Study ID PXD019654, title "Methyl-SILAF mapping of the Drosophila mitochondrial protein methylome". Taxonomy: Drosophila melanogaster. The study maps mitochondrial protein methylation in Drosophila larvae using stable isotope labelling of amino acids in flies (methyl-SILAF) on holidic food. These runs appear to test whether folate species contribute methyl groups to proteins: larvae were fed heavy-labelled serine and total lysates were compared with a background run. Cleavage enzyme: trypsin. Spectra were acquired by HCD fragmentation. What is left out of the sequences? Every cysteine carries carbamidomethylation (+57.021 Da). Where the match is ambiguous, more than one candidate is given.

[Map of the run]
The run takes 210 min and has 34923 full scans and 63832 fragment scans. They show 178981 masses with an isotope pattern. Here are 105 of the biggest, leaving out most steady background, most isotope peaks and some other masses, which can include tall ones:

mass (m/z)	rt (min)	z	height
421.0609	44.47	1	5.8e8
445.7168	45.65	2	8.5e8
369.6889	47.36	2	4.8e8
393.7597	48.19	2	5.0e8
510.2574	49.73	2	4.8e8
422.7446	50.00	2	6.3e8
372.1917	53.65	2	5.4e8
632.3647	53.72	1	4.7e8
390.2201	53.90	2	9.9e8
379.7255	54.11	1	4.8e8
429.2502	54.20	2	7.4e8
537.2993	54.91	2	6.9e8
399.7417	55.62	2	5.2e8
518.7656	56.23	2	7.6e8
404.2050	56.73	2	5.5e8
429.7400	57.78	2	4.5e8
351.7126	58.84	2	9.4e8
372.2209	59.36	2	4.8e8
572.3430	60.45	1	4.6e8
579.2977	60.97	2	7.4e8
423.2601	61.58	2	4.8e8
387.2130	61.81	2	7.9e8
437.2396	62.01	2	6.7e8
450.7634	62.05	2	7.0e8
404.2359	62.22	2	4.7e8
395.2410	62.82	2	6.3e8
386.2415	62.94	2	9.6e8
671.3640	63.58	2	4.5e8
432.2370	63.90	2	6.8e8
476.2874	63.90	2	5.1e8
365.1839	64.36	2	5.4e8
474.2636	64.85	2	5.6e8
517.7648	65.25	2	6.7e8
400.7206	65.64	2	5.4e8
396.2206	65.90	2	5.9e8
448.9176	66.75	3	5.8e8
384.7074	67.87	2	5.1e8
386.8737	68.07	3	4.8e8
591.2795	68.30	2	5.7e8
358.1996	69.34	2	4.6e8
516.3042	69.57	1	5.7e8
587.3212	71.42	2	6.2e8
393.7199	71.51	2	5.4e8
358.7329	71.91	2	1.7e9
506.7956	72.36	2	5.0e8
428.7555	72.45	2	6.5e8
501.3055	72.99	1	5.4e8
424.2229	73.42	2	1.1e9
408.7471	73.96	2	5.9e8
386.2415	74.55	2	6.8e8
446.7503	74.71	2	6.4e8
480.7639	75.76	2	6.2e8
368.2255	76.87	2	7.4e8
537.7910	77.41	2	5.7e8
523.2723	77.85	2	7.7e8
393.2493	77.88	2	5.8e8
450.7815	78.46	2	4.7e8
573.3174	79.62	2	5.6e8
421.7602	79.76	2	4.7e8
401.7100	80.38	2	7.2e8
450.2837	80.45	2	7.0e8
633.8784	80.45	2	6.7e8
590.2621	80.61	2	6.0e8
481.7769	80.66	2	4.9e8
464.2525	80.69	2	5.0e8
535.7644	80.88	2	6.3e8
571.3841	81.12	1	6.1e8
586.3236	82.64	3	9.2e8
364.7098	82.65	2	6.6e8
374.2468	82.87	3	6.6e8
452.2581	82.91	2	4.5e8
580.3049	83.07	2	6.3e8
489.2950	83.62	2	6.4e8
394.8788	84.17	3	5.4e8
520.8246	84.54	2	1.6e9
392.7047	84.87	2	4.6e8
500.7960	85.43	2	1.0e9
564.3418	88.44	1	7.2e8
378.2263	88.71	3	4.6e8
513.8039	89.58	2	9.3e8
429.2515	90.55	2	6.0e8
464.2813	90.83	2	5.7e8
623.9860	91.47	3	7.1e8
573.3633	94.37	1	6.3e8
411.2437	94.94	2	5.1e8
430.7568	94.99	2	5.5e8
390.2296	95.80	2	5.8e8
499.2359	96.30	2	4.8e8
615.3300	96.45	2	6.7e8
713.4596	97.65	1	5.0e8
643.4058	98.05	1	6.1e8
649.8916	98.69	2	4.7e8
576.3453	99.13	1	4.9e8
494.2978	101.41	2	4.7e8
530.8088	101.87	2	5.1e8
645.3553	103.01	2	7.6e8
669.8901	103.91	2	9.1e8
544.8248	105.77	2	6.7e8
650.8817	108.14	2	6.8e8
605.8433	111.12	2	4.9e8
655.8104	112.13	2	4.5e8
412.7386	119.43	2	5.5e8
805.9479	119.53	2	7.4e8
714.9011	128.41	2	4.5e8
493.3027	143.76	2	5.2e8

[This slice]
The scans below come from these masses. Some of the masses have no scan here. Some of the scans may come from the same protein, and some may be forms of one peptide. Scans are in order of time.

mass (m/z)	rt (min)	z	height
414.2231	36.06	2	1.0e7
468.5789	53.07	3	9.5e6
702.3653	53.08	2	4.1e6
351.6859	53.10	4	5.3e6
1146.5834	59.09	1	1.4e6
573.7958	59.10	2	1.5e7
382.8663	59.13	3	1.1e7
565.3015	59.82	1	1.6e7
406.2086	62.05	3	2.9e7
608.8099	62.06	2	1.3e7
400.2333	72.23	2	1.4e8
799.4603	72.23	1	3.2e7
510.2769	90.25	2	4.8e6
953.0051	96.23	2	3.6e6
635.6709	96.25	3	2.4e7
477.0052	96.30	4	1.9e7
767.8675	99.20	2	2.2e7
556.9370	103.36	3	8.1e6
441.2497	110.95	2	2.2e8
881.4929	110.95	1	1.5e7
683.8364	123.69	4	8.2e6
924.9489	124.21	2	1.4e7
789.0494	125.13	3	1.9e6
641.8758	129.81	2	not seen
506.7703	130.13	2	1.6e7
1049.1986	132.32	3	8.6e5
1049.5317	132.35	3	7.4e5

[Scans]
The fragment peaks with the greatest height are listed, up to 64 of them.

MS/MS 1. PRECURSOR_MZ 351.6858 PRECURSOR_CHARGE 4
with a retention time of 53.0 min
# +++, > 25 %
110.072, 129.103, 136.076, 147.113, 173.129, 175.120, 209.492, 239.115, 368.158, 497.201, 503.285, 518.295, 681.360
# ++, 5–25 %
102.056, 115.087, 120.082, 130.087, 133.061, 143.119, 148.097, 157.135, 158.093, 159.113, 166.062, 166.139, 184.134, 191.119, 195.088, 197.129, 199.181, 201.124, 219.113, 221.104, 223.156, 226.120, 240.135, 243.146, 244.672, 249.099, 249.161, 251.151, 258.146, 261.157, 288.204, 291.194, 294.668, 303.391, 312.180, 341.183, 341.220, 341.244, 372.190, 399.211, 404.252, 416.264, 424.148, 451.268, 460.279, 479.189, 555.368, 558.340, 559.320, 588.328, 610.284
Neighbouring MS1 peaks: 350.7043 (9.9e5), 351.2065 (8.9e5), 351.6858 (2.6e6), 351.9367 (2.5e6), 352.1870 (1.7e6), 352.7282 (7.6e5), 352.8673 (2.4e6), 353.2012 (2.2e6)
Putative IDs:
#1 THEELLYNKEK (confidence 99%)
From: NADH dehydrogenase (ubiquinone) 23 kDa subunit (ND-23, Q9VF27)
Annotated peaks:
102.056	immonium E
110.072	immonium H
129.103	y1-H2O
130.087	y1-NH3
136.076	immonium Y
147.113	y1
221.104	b2-H2O
239.115	b2
258.146	y2-H2O
341.183	y5++
368.158	b3
372.190	int(NKE)
404.252	y3
479.189	b4-H2O
497.201	b4
518.295	y4
610.284	b5
681.360	y5

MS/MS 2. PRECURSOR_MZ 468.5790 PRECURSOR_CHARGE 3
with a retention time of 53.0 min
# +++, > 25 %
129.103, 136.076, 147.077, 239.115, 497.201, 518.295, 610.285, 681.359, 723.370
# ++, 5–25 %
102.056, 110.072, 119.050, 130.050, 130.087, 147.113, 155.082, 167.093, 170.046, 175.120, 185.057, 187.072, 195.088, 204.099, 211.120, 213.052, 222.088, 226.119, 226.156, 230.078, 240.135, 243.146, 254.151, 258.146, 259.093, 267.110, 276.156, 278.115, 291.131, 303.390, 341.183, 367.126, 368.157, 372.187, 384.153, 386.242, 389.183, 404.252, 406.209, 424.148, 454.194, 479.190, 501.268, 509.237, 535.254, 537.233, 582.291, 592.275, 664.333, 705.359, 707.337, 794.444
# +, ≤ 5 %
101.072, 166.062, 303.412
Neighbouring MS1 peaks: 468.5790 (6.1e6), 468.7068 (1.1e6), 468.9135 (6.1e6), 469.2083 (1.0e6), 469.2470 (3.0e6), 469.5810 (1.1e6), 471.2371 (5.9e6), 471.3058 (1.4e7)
Same neutral mass as scan 1, at another charge and at about the same time. Recurring here: that scan's b3, b4, b5, y1, y3, y4, y5 and y5++.
Putative IDs:
#1 THEELLYNKEK (confidence 99%)
From: NADH dehydrogenase (ubiquinone) 23 kDa subunit (ND-23, Q9VF27)
Annotated peaks:
102.056	immonium E
110.072	immonium H
129.103	y1-H2O
130.087	y1-NH3
136.076	immonium Y
147.113	y1
211.120	a2
239.115	b2
243.146	int(NK)
258.146	y2-H2O
259.093	int(EE)
267.110	int(HE)
276.156	y2
278.115	int(YN)
341.183	y5++
368.157	b3
372.187	int(NKE)
386.242	y3-H2O
404.252	y3
406.209	int(YNK)
479.190	b4-H2O
497.201	b4
501.268	y4-NH3
509.237	int(HEEL)
518.295	y4
535.254	int(YNKE)
582.291	a5
592.275	b5-H2O
610.285	b5
664.333	y5-NH3
681.359	y5
705.359	b6-H2O
723.370	b6
794.444	y6

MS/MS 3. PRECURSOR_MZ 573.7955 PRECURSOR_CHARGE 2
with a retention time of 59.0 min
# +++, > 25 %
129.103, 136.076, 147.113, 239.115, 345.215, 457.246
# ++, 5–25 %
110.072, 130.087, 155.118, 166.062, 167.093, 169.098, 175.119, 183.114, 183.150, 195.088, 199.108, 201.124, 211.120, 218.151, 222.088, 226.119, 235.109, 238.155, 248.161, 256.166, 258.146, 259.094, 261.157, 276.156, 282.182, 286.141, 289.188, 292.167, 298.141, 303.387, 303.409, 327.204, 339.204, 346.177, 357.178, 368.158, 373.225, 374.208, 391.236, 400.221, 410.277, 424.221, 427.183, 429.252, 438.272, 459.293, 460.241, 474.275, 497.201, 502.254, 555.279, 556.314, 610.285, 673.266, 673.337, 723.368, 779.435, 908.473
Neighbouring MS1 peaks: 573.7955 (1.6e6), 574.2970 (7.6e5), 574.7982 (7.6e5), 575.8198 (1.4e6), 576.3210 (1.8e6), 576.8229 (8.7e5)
Relative to scan 1, the neutral mass is about 257.14 Da lighter. Shared peaks include scan 1's b2, b3, b4, b5 and y1. Shifted by that mass: scan 1's y4 to 261.157 (y2 here), y5 to 424.221 (y3 here).
Putative IDs:
#1 THEELLYNK (confidence 99%)
From: NADH dehydrogenase (ubiquinone) 23 kDa subunit (ND-23, Q9VF27)
Annotated peaks:
110.072	immonium H
129.103	y1-H2O
130.087	y1-NH3
136.076	immonium Y
147.113	y1
211.120	a2
239.115	b2
261.157	y2
368.158	b3
424.221	y3
497.201	b4
610.285	b5
723.368	b6
779.435	y6
908.473	y7

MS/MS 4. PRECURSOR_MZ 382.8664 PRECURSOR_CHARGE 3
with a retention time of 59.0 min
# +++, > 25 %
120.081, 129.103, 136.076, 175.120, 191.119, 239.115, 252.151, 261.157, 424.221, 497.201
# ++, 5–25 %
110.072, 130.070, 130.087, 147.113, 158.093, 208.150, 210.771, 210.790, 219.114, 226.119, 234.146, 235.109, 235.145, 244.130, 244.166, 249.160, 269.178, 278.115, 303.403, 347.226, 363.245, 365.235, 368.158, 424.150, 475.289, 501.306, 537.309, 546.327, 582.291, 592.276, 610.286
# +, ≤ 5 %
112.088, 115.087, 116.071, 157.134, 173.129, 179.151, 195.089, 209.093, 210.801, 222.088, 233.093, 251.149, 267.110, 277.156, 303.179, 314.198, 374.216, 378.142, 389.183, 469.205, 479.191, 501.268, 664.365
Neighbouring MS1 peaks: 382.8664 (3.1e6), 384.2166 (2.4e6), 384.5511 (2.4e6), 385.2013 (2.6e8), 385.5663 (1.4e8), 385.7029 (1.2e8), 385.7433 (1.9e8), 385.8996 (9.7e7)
The same neutral mass as scan 3, at another charge and at about the same time. The peaks in common include that scan's b2, b3, b4, b5, y1, y2 and y3.
Putative IDs:
#1 THEELLYNK (confidence 99%)
From: NADH dehydrogenase (ubiquinone) 23 kDa subunit (ND-23, Q9VF27)
Annotated peaks:
110.072	immonium H
129.103	y1-H2O
130.087	y1-NH3
136.076	immonium Y
147.113	y1
239.115	b2
244.130	y2-NH3
261.157	y2
368.158	b3
424.221	y3
469.205	a4
479.191	b4-H2O
497.201	b4
537.309	y4
582.291	a5
592.276	b5-H2O
610.286	b5

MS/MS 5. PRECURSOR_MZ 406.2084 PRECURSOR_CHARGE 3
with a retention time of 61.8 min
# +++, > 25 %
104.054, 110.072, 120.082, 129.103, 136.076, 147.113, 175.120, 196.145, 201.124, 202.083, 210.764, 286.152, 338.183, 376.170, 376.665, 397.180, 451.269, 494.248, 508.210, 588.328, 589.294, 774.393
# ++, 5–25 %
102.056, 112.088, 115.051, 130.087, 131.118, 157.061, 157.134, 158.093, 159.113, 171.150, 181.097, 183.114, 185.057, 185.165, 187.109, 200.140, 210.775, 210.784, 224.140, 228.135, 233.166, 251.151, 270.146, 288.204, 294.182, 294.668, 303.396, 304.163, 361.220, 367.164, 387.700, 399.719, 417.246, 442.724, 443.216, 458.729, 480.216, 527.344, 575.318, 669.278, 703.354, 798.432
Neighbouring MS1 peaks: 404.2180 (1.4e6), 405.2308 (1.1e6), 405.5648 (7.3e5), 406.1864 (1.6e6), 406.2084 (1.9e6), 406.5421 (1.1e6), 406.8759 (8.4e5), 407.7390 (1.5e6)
Putative IDs:
#1 SNLQADHLYR (confidence 99%)
From: NADH dehydrogenase (ubiquinone) 23 kDa subunit (ND-23, Q9VF27)
Annotated peaks:
110.072	immonium H
112.088	immonium R-NH3
136.076	immonium Y
158.093	y1-NH3
175.120	y1
185.057	b2-NH3
202.083	b2
286.152	y4-NH3++
294.668	y4++
338.183	y2
387.700	y6++
442.724	y7-H2O++
451.269	y3
588.328	y4
703.354	y5
774.393	y6

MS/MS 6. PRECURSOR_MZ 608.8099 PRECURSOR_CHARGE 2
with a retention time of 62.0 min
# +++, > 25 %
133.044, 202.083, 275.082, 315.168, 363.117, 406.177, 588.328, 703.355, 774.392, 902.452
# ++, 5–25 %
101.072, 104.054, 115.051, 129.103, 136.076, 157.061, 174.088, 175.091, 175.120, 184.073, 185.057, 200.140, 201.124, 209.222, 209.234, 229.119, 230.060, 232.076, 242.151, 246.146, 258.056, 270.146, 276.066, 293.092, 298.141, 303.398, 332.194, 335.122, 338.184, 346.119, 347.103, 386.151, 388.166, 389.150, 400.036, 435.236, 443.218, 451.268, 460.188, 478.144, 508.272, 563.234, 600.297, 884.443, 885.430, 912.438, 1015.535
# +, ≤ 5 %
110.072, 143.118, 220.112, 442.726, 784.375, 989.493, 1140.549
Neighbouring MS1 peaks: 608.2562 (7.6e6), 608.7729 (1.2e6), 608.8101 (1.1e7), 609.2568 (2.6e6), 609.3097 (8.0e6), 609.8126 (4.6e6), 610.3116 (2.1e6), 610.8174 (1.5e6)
The same neutral mass as scan 5, at another charge and at about the same time. Recurring here: that scan's b2, y1, y2, y3, y4, y5 and y6.
Putative IDs:
#1 SNLQADHLYR (confidence 99%)
From: NADH dehydrogenase (ubiquinone) 23 kDa subunit (ND-23, Q9VF27)
Annotated peaks:
101.072	immonium Q
110.072	immonium H
136.076	immonium Y
174.088	a2
175.120	y1
184.073	b2-H2O
185.057	b2-NH3
202.083	b2
242.151	int(LQ)
298.141	b3-NH3
315.168	b3
338.184	y2
442.726	y7-H2O++
451.268	y3
508.272	y8++
588.328	y4
600.297	prec-NH3++
703.355	y5
774.392	y6
884.443	y7-H2O
885.430	y7-NH3
902.452	y7
1015.535	y8

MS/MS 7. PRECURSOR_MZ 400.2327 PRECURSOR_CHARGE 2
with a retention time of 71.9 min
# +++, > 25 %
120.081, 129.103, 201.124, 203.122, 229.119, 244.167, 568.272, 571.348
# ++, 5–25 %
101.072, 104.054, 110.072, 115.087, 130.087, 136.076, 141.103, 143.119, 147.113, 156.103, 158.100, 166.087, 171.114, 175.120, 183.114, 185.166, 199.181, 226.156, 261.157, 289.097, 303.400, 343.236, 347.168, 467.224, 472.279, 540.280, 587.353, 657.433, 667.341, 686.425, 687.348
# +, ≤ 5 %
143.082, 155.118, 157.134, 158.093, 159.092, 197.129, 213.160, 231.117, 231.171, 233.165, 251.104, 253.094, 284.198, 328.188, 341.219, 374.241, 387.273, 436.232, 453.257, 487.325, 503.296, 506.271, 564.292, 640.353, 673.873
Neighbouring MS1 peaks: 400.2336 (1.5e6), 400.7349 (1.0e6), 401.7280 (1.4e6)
Putative IDs:
#1 DIVEVPK (confidence 98%)
From: NADH dehydrogenase (ubiquinone) 23 kDa subunit (ND-23, Q9VF27)
Annotated peaks:
129.103	y1-H2O
130.087	y1-NH3
147.113	y1
201.124	a2
226.156	y2-H2O
229.119	b2
244.167	y2
328.188	b3
343.236	y3
472.279	y4
571.348	y5

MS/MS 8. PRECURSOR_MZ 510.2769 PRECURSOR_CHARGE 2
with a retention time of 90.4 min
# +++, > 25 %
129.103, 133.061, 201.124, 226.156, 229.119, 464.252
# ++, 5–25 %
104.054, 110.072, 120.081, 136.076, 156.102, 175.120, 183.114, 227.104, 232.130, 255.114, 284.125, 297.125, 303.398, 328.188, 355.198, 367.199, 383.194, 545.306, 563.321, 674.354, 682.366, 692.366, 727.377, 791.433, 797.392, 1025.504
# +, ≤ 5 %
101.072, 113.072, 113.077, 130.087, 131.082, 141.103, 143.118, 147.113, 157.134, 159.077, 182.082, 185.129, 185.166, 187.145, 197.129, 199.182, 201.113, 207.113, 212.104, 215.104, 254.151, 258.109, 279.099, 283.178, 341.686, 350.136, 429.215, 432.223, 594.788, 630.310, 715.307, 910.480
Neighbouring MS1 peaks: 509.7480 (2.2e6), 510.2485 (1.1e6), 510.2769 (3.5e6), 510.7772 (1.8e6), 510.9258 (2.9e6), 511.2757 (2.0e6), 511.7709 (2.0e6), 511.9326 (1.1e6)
Compared with scan 7, this peptide measures about 220.09 Da heavier. The peaks in common include scan 7's b2 and b3. Moved by the same mass: that scan's y1 to 367.199 (y3 here), y2 to 464.252 (y4 here), y3 to 563.321 (y5 here), y4 to 692.366 (y6 here), y5 to 791.433 (y7 here).
Putative IDs:
#1 DIVEVPKGY (confidence 99%)
From: NADH dehydrogenase (ubiquinone) 23 kDa subunit (ND-23, Q9VF27)
Annotated peaks:
136.076	immonium Y
182.082	y1
197.129	int(VP)
201.124	a2
226.156	int(PK)
229.119	b2
283.178	int(PKG)
328.188	b3
367.199	y3
464.252	y4
563.321	y5
674.354	y6-H2O
692.366	y6
791.433	y7

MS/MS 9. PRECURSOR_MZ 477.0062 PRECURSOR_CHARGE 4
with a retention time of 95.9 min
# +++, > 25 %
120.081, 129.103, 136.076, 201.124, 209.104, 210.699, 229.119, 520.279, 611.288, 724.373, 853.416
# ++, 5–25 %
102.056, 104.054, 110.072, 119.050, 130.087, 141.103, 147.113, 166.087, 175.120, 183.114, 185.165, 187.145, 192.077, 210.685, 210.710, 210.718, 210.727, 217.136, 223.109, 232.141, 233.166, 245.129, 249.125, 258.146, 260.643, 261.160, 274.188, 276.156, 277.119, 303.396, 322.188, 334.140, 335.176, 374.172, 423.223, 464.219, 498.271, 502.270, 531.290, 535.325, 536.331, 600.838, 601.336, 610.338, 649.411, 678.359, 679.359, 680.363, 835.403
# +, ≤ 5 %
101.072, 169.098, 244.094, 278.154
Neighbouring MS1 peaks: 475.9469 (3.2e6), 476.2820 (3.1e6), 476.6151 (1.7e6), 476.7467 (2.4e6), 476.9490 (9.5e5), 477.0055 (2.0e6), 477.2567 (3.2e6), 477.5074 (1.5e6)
Putative IDs:
#1 AHIFKEPATINYPFEK (confidence 90%)
From: NADH dehydrogenase (ubiquinone) 23 kDa subunit (ND-23, Q9VF27)
Annotated peaks:
102.056	immonium E
110.072	immonium H
120.081	immonium F
129.103	y1-H2O
130.087	y1-NH3
136.076	immonium Y
147.113	y1
209.104	b2
258.146	y2-H2O
260.643	y4++
276.156	y2
322.188	b3
374.172	int(PFE)
423.223	y3
498.271	b9++
502.270	y4-H2O
520.279	y4

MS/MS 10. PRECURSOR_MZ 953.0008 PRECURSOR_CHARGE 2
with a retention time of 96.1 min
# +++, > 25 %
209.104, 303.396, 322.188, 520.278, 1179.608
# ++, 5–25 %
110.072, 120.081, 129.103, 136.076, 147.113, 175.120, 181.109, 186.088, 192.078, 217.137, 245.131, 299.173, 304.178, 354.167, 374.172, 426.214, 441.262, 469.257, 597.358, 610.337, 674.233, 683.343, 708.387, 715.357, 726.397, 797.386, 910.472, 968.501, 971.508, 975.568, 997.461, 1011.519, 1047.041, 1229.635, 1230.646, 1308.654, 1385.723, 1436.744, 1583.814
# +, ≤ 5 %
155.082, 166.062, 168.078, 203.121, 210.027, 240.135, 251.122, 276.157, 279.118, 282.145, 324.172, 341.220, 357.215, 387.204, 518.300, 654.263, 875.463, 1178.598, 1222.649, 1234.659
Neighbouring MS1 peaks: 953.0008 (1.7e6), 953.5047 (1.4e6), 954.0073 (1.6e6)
Same neutral mass as scan 9, at another charge and at about the same time. Recurring here: that scan's b2, b3, y1, y2 and y4.
Putative IDs:
#1 AHIFKEPATINYPFEK (confidence 99%)
From: NADH dehydrogenase (ubiquinone) 23 kDa subunit (ND-23, Q9VF27)
Annotated peaks:
110.072	immonium H
120.081	immonium F
129.103	y1-H2O
136.076	immonium Y
147.113	y1
181.109	a2
209.104	b2
245.131	int(PF)
276.157	y2
304.178	b3-H2O
322.188	b3
374.172	int(PFE)
441.262	a4
469.257	b4
518.300	int(IFKE)
520.278	y4
597.358	b5
683.343	y5
708.387	b6-H2O
726.397	b6
797.386	y6
910.472	y7
1011.519	y8
1179.608	y10
1308.654	y11
1385.723	b12
1436.744	y12
1583.814	y13

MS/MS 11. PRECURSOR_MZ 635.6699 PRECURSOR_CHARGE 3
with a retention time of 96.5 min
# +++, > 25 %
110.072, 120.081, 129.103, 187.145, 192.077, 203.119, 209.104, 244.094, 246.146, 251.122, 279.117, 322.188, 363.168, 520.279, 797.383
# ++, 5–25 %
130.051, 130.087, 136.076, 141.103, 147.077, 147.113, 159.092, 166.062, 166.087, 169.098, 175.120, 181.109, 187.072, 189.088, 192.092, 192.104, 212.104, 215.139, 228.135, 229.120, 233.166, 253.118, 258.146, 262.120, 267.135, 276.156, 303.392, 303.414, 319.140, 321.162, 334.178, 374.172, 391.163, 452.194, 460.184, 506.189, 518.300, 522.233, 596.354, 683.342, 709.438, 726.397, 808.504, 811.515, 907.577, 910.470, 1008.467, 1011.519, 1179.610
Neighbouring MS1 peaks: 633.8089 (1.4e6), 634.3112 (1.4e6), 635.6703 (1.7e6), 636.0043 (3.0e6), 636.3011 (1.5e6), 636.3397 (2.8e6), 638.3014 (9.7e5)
The same neutral mass as scan 10, at another charge and at about the same time. Shared peaks include scan 10's y1, y2, y4, y5, y6, y7, y8 and y10.
Putative IDs:
#1 AHIFKEPATINYPFEK (confidence 99%)
From: NADH dehydrogenase (ubiquinone) 23 kDa subunit (ND-23, Q9VF27)
Annotated peaks:
110.072	immonium H
120.081	immonium F
129.103	y1-H2O
130.087	y1-NH3
136.076	immonium Y
147.113	y1
181.109	a2
209.104	b2
258.146	y2-H2O
276.156	y2
322.188	b3
374.172	int(PFE)
518.300	int(IFKE)
520.279	y4
522.233	int(NYPF)
683.342	y5
726.397	b6
797.383	y6
910.470	y7
1011.519	y8
1179.610	y10

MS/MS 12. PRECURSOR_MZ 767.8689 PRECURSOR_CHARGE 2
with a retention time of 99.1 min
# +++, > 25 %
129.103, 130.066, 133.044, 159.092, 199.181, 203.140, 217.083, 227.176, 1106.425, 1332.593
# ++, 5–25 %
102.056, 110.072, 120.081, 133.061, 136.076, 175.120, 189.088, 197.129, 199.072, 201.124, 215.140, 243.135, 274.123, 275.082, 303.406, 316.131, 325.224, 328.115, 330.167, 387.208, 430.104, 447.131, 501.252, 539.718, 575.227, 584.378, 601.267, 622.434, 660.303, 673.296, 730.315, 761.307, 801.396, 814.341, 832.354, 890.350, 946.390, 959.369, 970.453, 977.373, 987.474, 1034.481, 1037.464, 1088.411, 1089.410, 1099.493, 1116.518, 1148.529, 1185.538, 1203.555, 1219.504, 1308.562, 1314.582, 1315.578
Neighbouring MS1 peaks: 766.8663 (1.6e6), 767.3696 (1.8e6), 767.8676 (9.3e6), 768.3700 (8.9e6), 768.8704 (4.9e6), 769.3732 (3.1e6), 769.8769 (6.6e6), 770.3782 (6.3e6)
Putative IDs:
#1 LLCNGDKWESEIA (confidence 99%)
From: NADH dehydrogenase (ubiquinone) 23 kDa subunit (ND-23, Q9VF27)
Annotated peaks:
102.056	immonium E
133.044	immonium C(cam)
159.092	immonium W
189.088	int(ES-CO)
199.072	int(ES-H2O)
199.181	a2
203.140	y2
215.140	int(EI-CO)
217.083	int(ES)
227.176	b2
243.135	int(EI)
274.123	int(LC)
275.082	int(CN)
316.131	int(WE)
330.167	int(SEI)
387.208	b3
447.131	int(CNGD)
501.252	b4
673.296	b6
801.396	b7
970.453	b8-NH3
987.474	b8
1034.481	y9
1099.493	b9-NH3
1116.518	b9
1148.529	y10
1185.538	b10-H2O
1203.555	b10
1308.562	y11
1314.582	b11-H2O
1315.578	b11-NH3
1332.593	b11

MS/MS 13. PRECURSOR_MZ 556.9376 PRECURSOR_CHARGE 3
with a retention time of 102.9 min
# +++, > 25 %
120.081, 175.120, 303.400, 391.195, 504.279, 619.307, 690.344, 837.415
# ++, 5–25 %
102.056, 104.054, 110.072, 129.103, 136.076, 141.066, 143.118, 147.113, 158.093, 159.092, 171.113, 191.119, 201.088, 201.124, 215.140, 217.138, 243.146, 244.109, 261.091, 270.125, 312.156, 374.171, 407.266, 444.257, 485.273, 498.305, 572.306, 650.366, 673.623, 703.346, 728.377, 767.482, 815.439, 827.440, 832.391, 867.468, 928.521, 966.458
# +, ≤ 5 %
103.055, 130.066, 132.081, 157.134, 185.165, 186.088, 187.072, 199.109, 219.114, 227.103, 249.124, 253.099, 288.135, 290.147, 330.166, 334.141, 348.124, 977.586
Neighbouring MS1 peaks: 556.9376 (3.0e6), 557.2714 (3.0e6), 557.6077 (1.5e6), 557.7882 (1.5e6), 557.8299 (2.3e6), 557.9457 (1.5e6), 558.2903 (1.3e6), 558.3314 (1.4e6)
Putative IDs:
#1 NKELSMEFADITDR (confidence 98%)
From: NADH dehydrogenase (ubiquinone) 23 kDa subunit (ND-23, Q9VF27)
Annotated peaks:
102.056	immonium E
104.054	immonium M
120.081	immonium F
158.093	y1-NH3
175.120	y1
187.072	int(AD)
191.119	int(FA-CO)
201.124	int(LS)
215.140	int(IT)
219.114	int(FA)
243.146	b2
261.091	int(ME)
290.147	y2
312.156	int(ELS-H2O)
330.166	int(ELS)
334.141	int(FAD)
348.124	int(SME)
374.171	y3-NH3
391.195	y3
485.273	b4
504.279	y4
572.306	b5
619.307	y5
690.344	y6
703.346	b6
832.391	b7
837.415	y7
966.458	y8

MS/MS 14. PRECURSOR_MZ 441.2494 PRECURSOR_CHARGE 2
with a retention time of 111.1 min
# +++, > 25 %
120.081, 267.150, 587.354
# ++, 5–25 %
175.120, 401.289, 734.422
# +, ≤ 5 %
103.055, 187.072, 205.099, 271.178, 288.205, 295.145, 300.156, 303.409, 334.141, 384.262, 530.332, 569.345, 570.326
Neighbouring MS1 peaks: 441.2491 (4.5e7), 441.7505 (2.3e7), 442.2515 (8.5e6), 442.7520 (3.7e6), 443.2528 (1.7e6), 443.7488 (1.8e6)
Putative IDs:
#1 FFGELLR (confidence 99%)
From: NADH dehydrogenase (ubiquinone) 23 kDa subunit (ND-23, Q9VF27)
Annotated peaks:
120.081	immonium F
175.120	y1
187.072	int(GE)
205.099	int(FG)
267.150	a2
271.178	y2-NH3
288.205	y2
295.145	b2
300.156	int(GEL)
334.141	int(FGE)
384.262	y3-NH3
401.289	y3
530.332	y4
569.345	y5-H2O
570.326	y5-NH3
587.354	y5
734.422	y6

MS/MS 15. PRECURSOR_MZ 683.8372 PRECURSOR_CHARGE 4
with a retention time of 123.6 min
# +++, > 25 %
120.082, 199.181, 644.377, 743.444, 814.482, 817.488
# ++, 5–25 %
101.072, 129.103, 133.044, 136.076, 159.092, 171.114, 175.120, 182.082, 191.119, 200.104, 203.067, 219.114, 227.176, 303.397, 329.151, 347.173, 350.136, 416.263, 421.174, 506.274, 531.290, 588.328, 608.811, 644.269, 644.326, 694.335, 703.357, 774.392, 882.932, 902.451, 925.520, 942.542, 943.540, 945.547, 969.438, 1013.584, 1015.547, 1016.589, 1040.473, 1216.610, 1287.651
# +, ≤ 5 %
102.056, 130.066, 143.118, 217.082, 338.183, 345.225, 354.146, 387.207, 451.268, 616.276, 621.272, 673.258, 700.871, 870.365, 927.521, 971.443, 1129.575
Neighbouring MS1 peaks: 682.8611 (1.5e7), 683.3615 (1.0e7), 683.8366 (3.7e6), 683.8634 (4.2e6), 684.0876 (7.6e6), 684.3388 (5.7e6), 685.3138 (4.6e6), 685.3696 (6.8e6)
Compared with scan 6, this peptide measures about 1515.71 Da heavier. Recurring here: that scan's y1, y2, y3, y4, y5, y6 and y7.
Putative IDs:
#1 LLCNGDKWESEIASNLQADHLYR (confidence 99%)
From: NADH dehydrogenase (ubiquinone) 23 kDa subunit (ND-23, Q9VF27)
Annotated peaks:
101.072	immonium Q
102.056	immonium E
133.044	immonium C(cam)
136.076	immonium Y
159.092	immonium W
175.120	y1
199.181	a2
227.176	b2
338.183	y2
387.207	b3
451.268	y3
588.328	y4
608.811	y10++
644.326	y11++
700.871	y12++
703.357	y5
774.392	y6
902.451	y7
1129.575	y9
1216.610	y10
1287.651	y11

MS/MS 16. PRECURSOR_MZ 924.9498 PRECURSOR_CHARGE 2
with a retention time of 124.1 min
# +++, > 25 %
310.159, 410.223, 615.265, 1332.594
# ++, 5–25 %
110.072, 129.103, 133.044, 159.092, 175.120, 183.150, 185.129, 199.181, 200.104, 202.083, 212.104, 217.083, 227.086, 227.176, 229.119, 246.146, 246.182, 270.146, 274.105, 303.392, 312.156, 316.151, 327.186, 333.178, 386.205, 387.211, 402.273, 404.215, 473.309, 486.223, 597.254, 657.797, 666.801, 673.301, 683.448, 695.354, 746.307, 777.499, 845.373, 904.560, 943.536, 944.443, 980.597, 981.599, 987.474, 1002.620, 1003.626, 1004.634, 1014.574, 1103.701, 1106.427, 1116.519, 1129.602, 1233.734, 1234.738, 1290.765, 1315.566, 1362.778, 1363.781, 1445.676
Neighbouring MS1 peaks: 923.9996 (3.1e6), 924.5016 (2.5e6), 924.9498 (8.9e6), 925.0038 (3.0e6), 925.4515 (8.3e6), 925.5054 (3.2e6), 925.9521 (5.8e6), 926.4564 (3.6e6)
Against scan 12, the neutral mass is about 314.16 Da heavier. Shared peaks include that scan's b2, b3, b6, b8, b9 and b11.
Putative IDs:
#1 LLCNGDKWESEIASNL (confidence 99%)
From: NADH dehydrogenase (ubiquinone) 23 kDa subunit (ND-23, Q9VF27)
Annotated peaks:
133.044	immonium C(cam)
159.092	immonium W
199.181	a2
227.176	b2
229.119	y2-NH3
246.146	y2
316.151	y3-NH3
333.178	y3
386.205	y4-H2O
387.211	b3
404.215	y4
657.797	b11-H2O++
666.801	b11++
673.301	b6
987.474	b8
1116.519	b9
1315.566	b11-NH3
1332.594	b11
1445.676	b12

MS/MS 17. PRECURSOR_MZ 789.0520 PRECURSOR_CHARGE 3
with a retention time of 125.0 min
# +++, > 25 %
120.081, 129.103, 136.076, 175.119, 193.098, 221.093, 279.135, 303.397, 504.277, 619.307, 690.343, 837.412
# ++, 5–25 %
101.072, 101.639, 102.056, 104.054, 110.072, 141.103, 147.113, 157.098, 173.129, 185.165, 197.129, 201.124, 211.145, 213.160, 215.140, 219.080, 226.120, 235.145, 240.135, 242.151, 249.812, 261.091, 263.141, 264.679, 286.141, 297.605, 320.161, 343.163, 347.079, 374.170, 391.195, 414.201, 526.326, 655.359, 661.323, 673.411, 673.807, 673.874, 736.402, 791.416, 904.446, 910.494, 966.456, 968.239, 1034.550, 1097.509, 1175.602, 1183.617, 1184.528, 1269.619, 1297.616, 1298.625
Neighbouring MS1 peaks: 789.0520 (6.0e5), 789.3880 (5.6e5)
Putative IDs:
#1 GYVYVNNKELSMEFADITDR isolated at M+1 (confidence 95%)
From: NADH dehydrogenase (ubiquinone) 23 kDa subunit (ND-23, Q9VF27)
Annotated peaks:
102.056	immonium E
104.054	immonium M
120.081	immonium F
136.076	immonium Y
173.129	int(LS-CO)
175.119	y1
193.098	a2
197.129	int(IT-H2O)
201.124	int(LS)
215.140	int(IT)
219.080	int(SM)
221.093	b2
235.145	int(YV-CO)
261.091	int(ME)
263.141	int(YV)
320.161	b3
374.170	y3-NH3
391.195	y3
504.277	y4
619.307	y5
690.343	y6
837.412	y7
966.456	y8
1184.528	y10
1297.616	y11
1298.625	y11 M+1

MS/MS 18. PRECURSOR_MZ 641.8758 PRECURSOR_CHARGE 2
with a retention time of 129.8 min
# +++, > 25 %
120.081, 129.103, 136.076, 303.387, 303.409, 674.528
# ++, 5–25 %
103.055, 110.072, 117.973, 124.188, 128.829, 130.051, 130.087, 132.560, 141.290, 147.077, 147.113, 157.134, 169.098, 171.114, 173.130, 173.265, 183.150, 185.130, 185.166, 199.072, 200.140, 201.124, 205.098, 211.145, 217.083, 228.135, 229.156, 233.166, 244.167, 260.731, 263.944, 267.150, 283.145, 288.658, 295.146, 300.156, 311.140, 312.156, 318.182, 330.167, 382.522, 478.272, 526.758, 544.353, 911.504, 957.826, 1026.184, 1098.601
Putative IDs: unassigned

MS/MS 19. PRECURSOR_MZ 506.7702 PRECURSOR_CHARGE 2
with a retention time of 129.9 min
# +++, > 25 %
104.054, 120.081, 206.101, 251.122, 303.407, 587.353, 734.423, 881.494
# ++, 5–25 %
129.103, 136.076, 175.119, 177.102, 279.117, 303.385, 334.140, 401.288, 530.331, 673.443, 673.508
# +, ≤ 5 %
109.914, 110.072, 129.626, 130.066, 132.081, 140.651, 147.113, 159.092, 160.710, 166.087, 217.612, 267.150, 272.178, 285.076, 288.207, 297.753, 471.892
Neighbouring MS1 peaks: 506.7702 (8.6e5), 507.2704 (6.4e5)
Against scan 14, this peptide measures about 131.04 Da heavier. Shared peaks include that scan's y1, y2, y3, y4, y5 and y6.
Putative IDs:
#1 MFFGELLR (confidence 99%)
From: NADH dehydrogenase (ubiquinone) 23 kDa subunit (ND-23, Q9VF27)
Annotated peaks:
104.054	immonium M
120.081	immonium F
175.119	y1
251.122	a2
279.117	b2
288.207	y2
334.140	int(FGE)
401.288	y3
530.331	y4
587.353	y5
734.423	y6
881.494	y7

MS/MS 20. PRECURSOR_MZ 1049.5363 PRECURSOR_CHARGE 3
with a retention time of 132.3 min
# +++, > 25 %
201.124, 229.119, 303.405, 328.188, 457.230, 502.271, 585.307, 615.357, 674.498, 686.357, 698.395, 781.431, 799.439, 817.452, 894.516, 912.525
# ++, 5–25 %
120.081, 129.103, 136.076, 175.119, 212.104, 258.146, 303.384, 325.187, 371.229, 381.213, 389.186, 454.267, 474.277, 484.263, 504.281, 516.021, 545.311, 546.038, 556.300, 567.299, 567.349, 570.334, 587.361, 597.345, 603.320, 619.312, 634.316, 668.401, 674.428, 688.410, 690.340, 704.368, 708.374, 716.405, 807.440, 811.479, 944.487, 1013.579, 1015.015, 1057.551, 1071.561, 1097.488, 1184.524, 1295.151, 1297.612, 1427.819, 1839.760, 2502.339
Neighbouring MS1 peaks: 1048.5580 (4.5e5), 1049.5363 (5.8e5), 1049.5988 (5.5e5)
Putative IDs:
#1 DIVEVPKGYVYVNNKELSMEFADITDR isolated at M+2 (confidence 90%)
From: NADH dehydrogenase (ubiquinone) 23 kDa subunit (ND-23, Q9VF27)
Annotated peaks:
120.081	immonium F
136.076	immonium Y
175.119	y1
201.124	a2
229.119	b2
328.188	b3
371.229	int(KEL)
454.267	int(EVPK)
457.230	b4
504.281	y4
545.311	int(PKGYV)
556.300	b5
619.312	y5
690.340	y6
708.374	int(PKGYVY)
1097.488	y9
1184.524	y10
1295.151	y22++
1297.612	y11

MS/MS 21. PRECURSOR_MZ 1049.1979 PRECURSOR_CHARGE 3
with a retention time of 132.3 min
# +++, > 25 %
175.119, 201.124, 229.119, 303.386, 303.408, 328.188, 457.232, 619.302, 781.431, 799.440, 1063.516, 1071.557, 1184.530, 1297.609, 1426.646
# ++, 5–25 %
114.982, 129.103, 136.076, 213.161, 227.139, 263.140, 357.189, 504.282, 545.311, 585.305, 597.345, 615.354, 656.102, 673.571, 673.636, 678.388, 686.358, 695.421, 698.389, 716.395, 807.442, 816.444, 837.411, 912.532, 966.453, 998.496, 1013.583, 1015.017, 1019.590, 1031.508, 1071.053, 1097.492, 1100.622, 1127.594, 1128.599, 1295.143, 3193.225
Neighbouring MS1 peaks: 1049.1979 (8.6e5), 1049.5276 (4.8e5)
Putative IDs:
#1 DIVEVPKGYVYVNNKELSMEFADITDR isolated at M+1 (confidence 99%)
From: NADH dehydrogenase (ubiquinone) 23 kDa subunit (ND-23, Q9VF27)
Annotated peaks:
136.076	immonium Y
175.119	y1
201.124	a2
213.161	int(IV)
229.119	b2
263.140	int(YV)
328.188	b3
357.189	int(NNK)
457.232	b4
504.282	y4
545.311	int(PKGYV)
619.302	y5
837.411	y7
966.453	y8
1063.516	y18-H2O++
1097.492	y9
1184.530	y10
1295.143	y22++
1297.609	y11
1426.646	y12

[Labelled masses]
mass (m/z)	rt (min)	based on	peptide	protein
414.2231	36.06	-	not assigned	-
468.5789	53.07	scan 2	THEELLYNKEK	ND-23
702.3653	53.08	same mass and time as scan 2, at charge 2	THEELLYNKEK	ND-23
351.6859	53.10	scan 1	THEELLYNKEK	ND-23
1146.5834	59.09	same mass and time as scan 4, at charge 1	THEELLYNK	ND-23
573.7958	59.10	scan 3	THEELLYNK	ND-23
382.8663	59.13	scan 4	THEELLYNK	ND-23
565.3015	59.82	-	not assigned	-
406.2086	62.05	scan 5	SNLQADHLYR	ND-23
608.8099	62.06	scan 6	SNLQADHLYR	ND-23
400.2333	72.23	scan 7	DIVEVPK	ND-23
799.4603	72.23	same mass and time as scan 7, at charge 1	DIVEVPK	ND-23
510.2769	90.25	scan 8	DIVEVPKGY	ND-23
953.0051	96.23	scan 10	AHIFKEPATINYPFEK	ND-23
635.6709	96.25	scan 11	AHIFKEPATINYPFEK	ND-23
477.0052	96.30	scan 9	AHIFKEPATINYPFEK	ND-23
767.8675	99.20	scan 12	LLCNGDKWESEIA	ND-23
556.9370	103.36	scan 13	NKELSMEFADITDR	ND-23
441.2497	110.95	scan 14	FFGELLR	ND-23
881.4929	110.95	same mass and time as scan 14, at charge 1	FFGELLR	ND-23
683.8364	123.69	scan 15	LLCNGDKWESEIASNLQADHLYR	ND-23
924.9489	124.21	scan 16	LLCNGDKWESEIASNL	ND-23
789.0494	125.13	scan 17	GYVYVNNKELSMEFADITDR isolated at M+1	ND-23
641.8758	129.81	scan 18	not assigned	-
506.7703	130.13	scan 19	MFFGELLR	ND-23
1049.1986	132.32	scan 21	DIVEVPKGYVYVNNKELSMEFADITDR isolated at M+1	ND-23
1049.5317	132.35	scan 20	DIVEVPKGYVYVNNKELSMEFADITDR isolated at M+2	ND-23

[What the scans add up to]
- Scans 1, 2, 3, 4, 5, 6, 7, 8, 9, 10, 11, 12, 13, 14, 15, 16, 17, 19, 20 and 21: 14 peptides of NADH dehydrogenase (ubiquinone) 23 kDa subunit (ND-23, Q9VF27). These scans cover residues 35-61, 66-73, 80-95 and 184-217 of its 217 residues.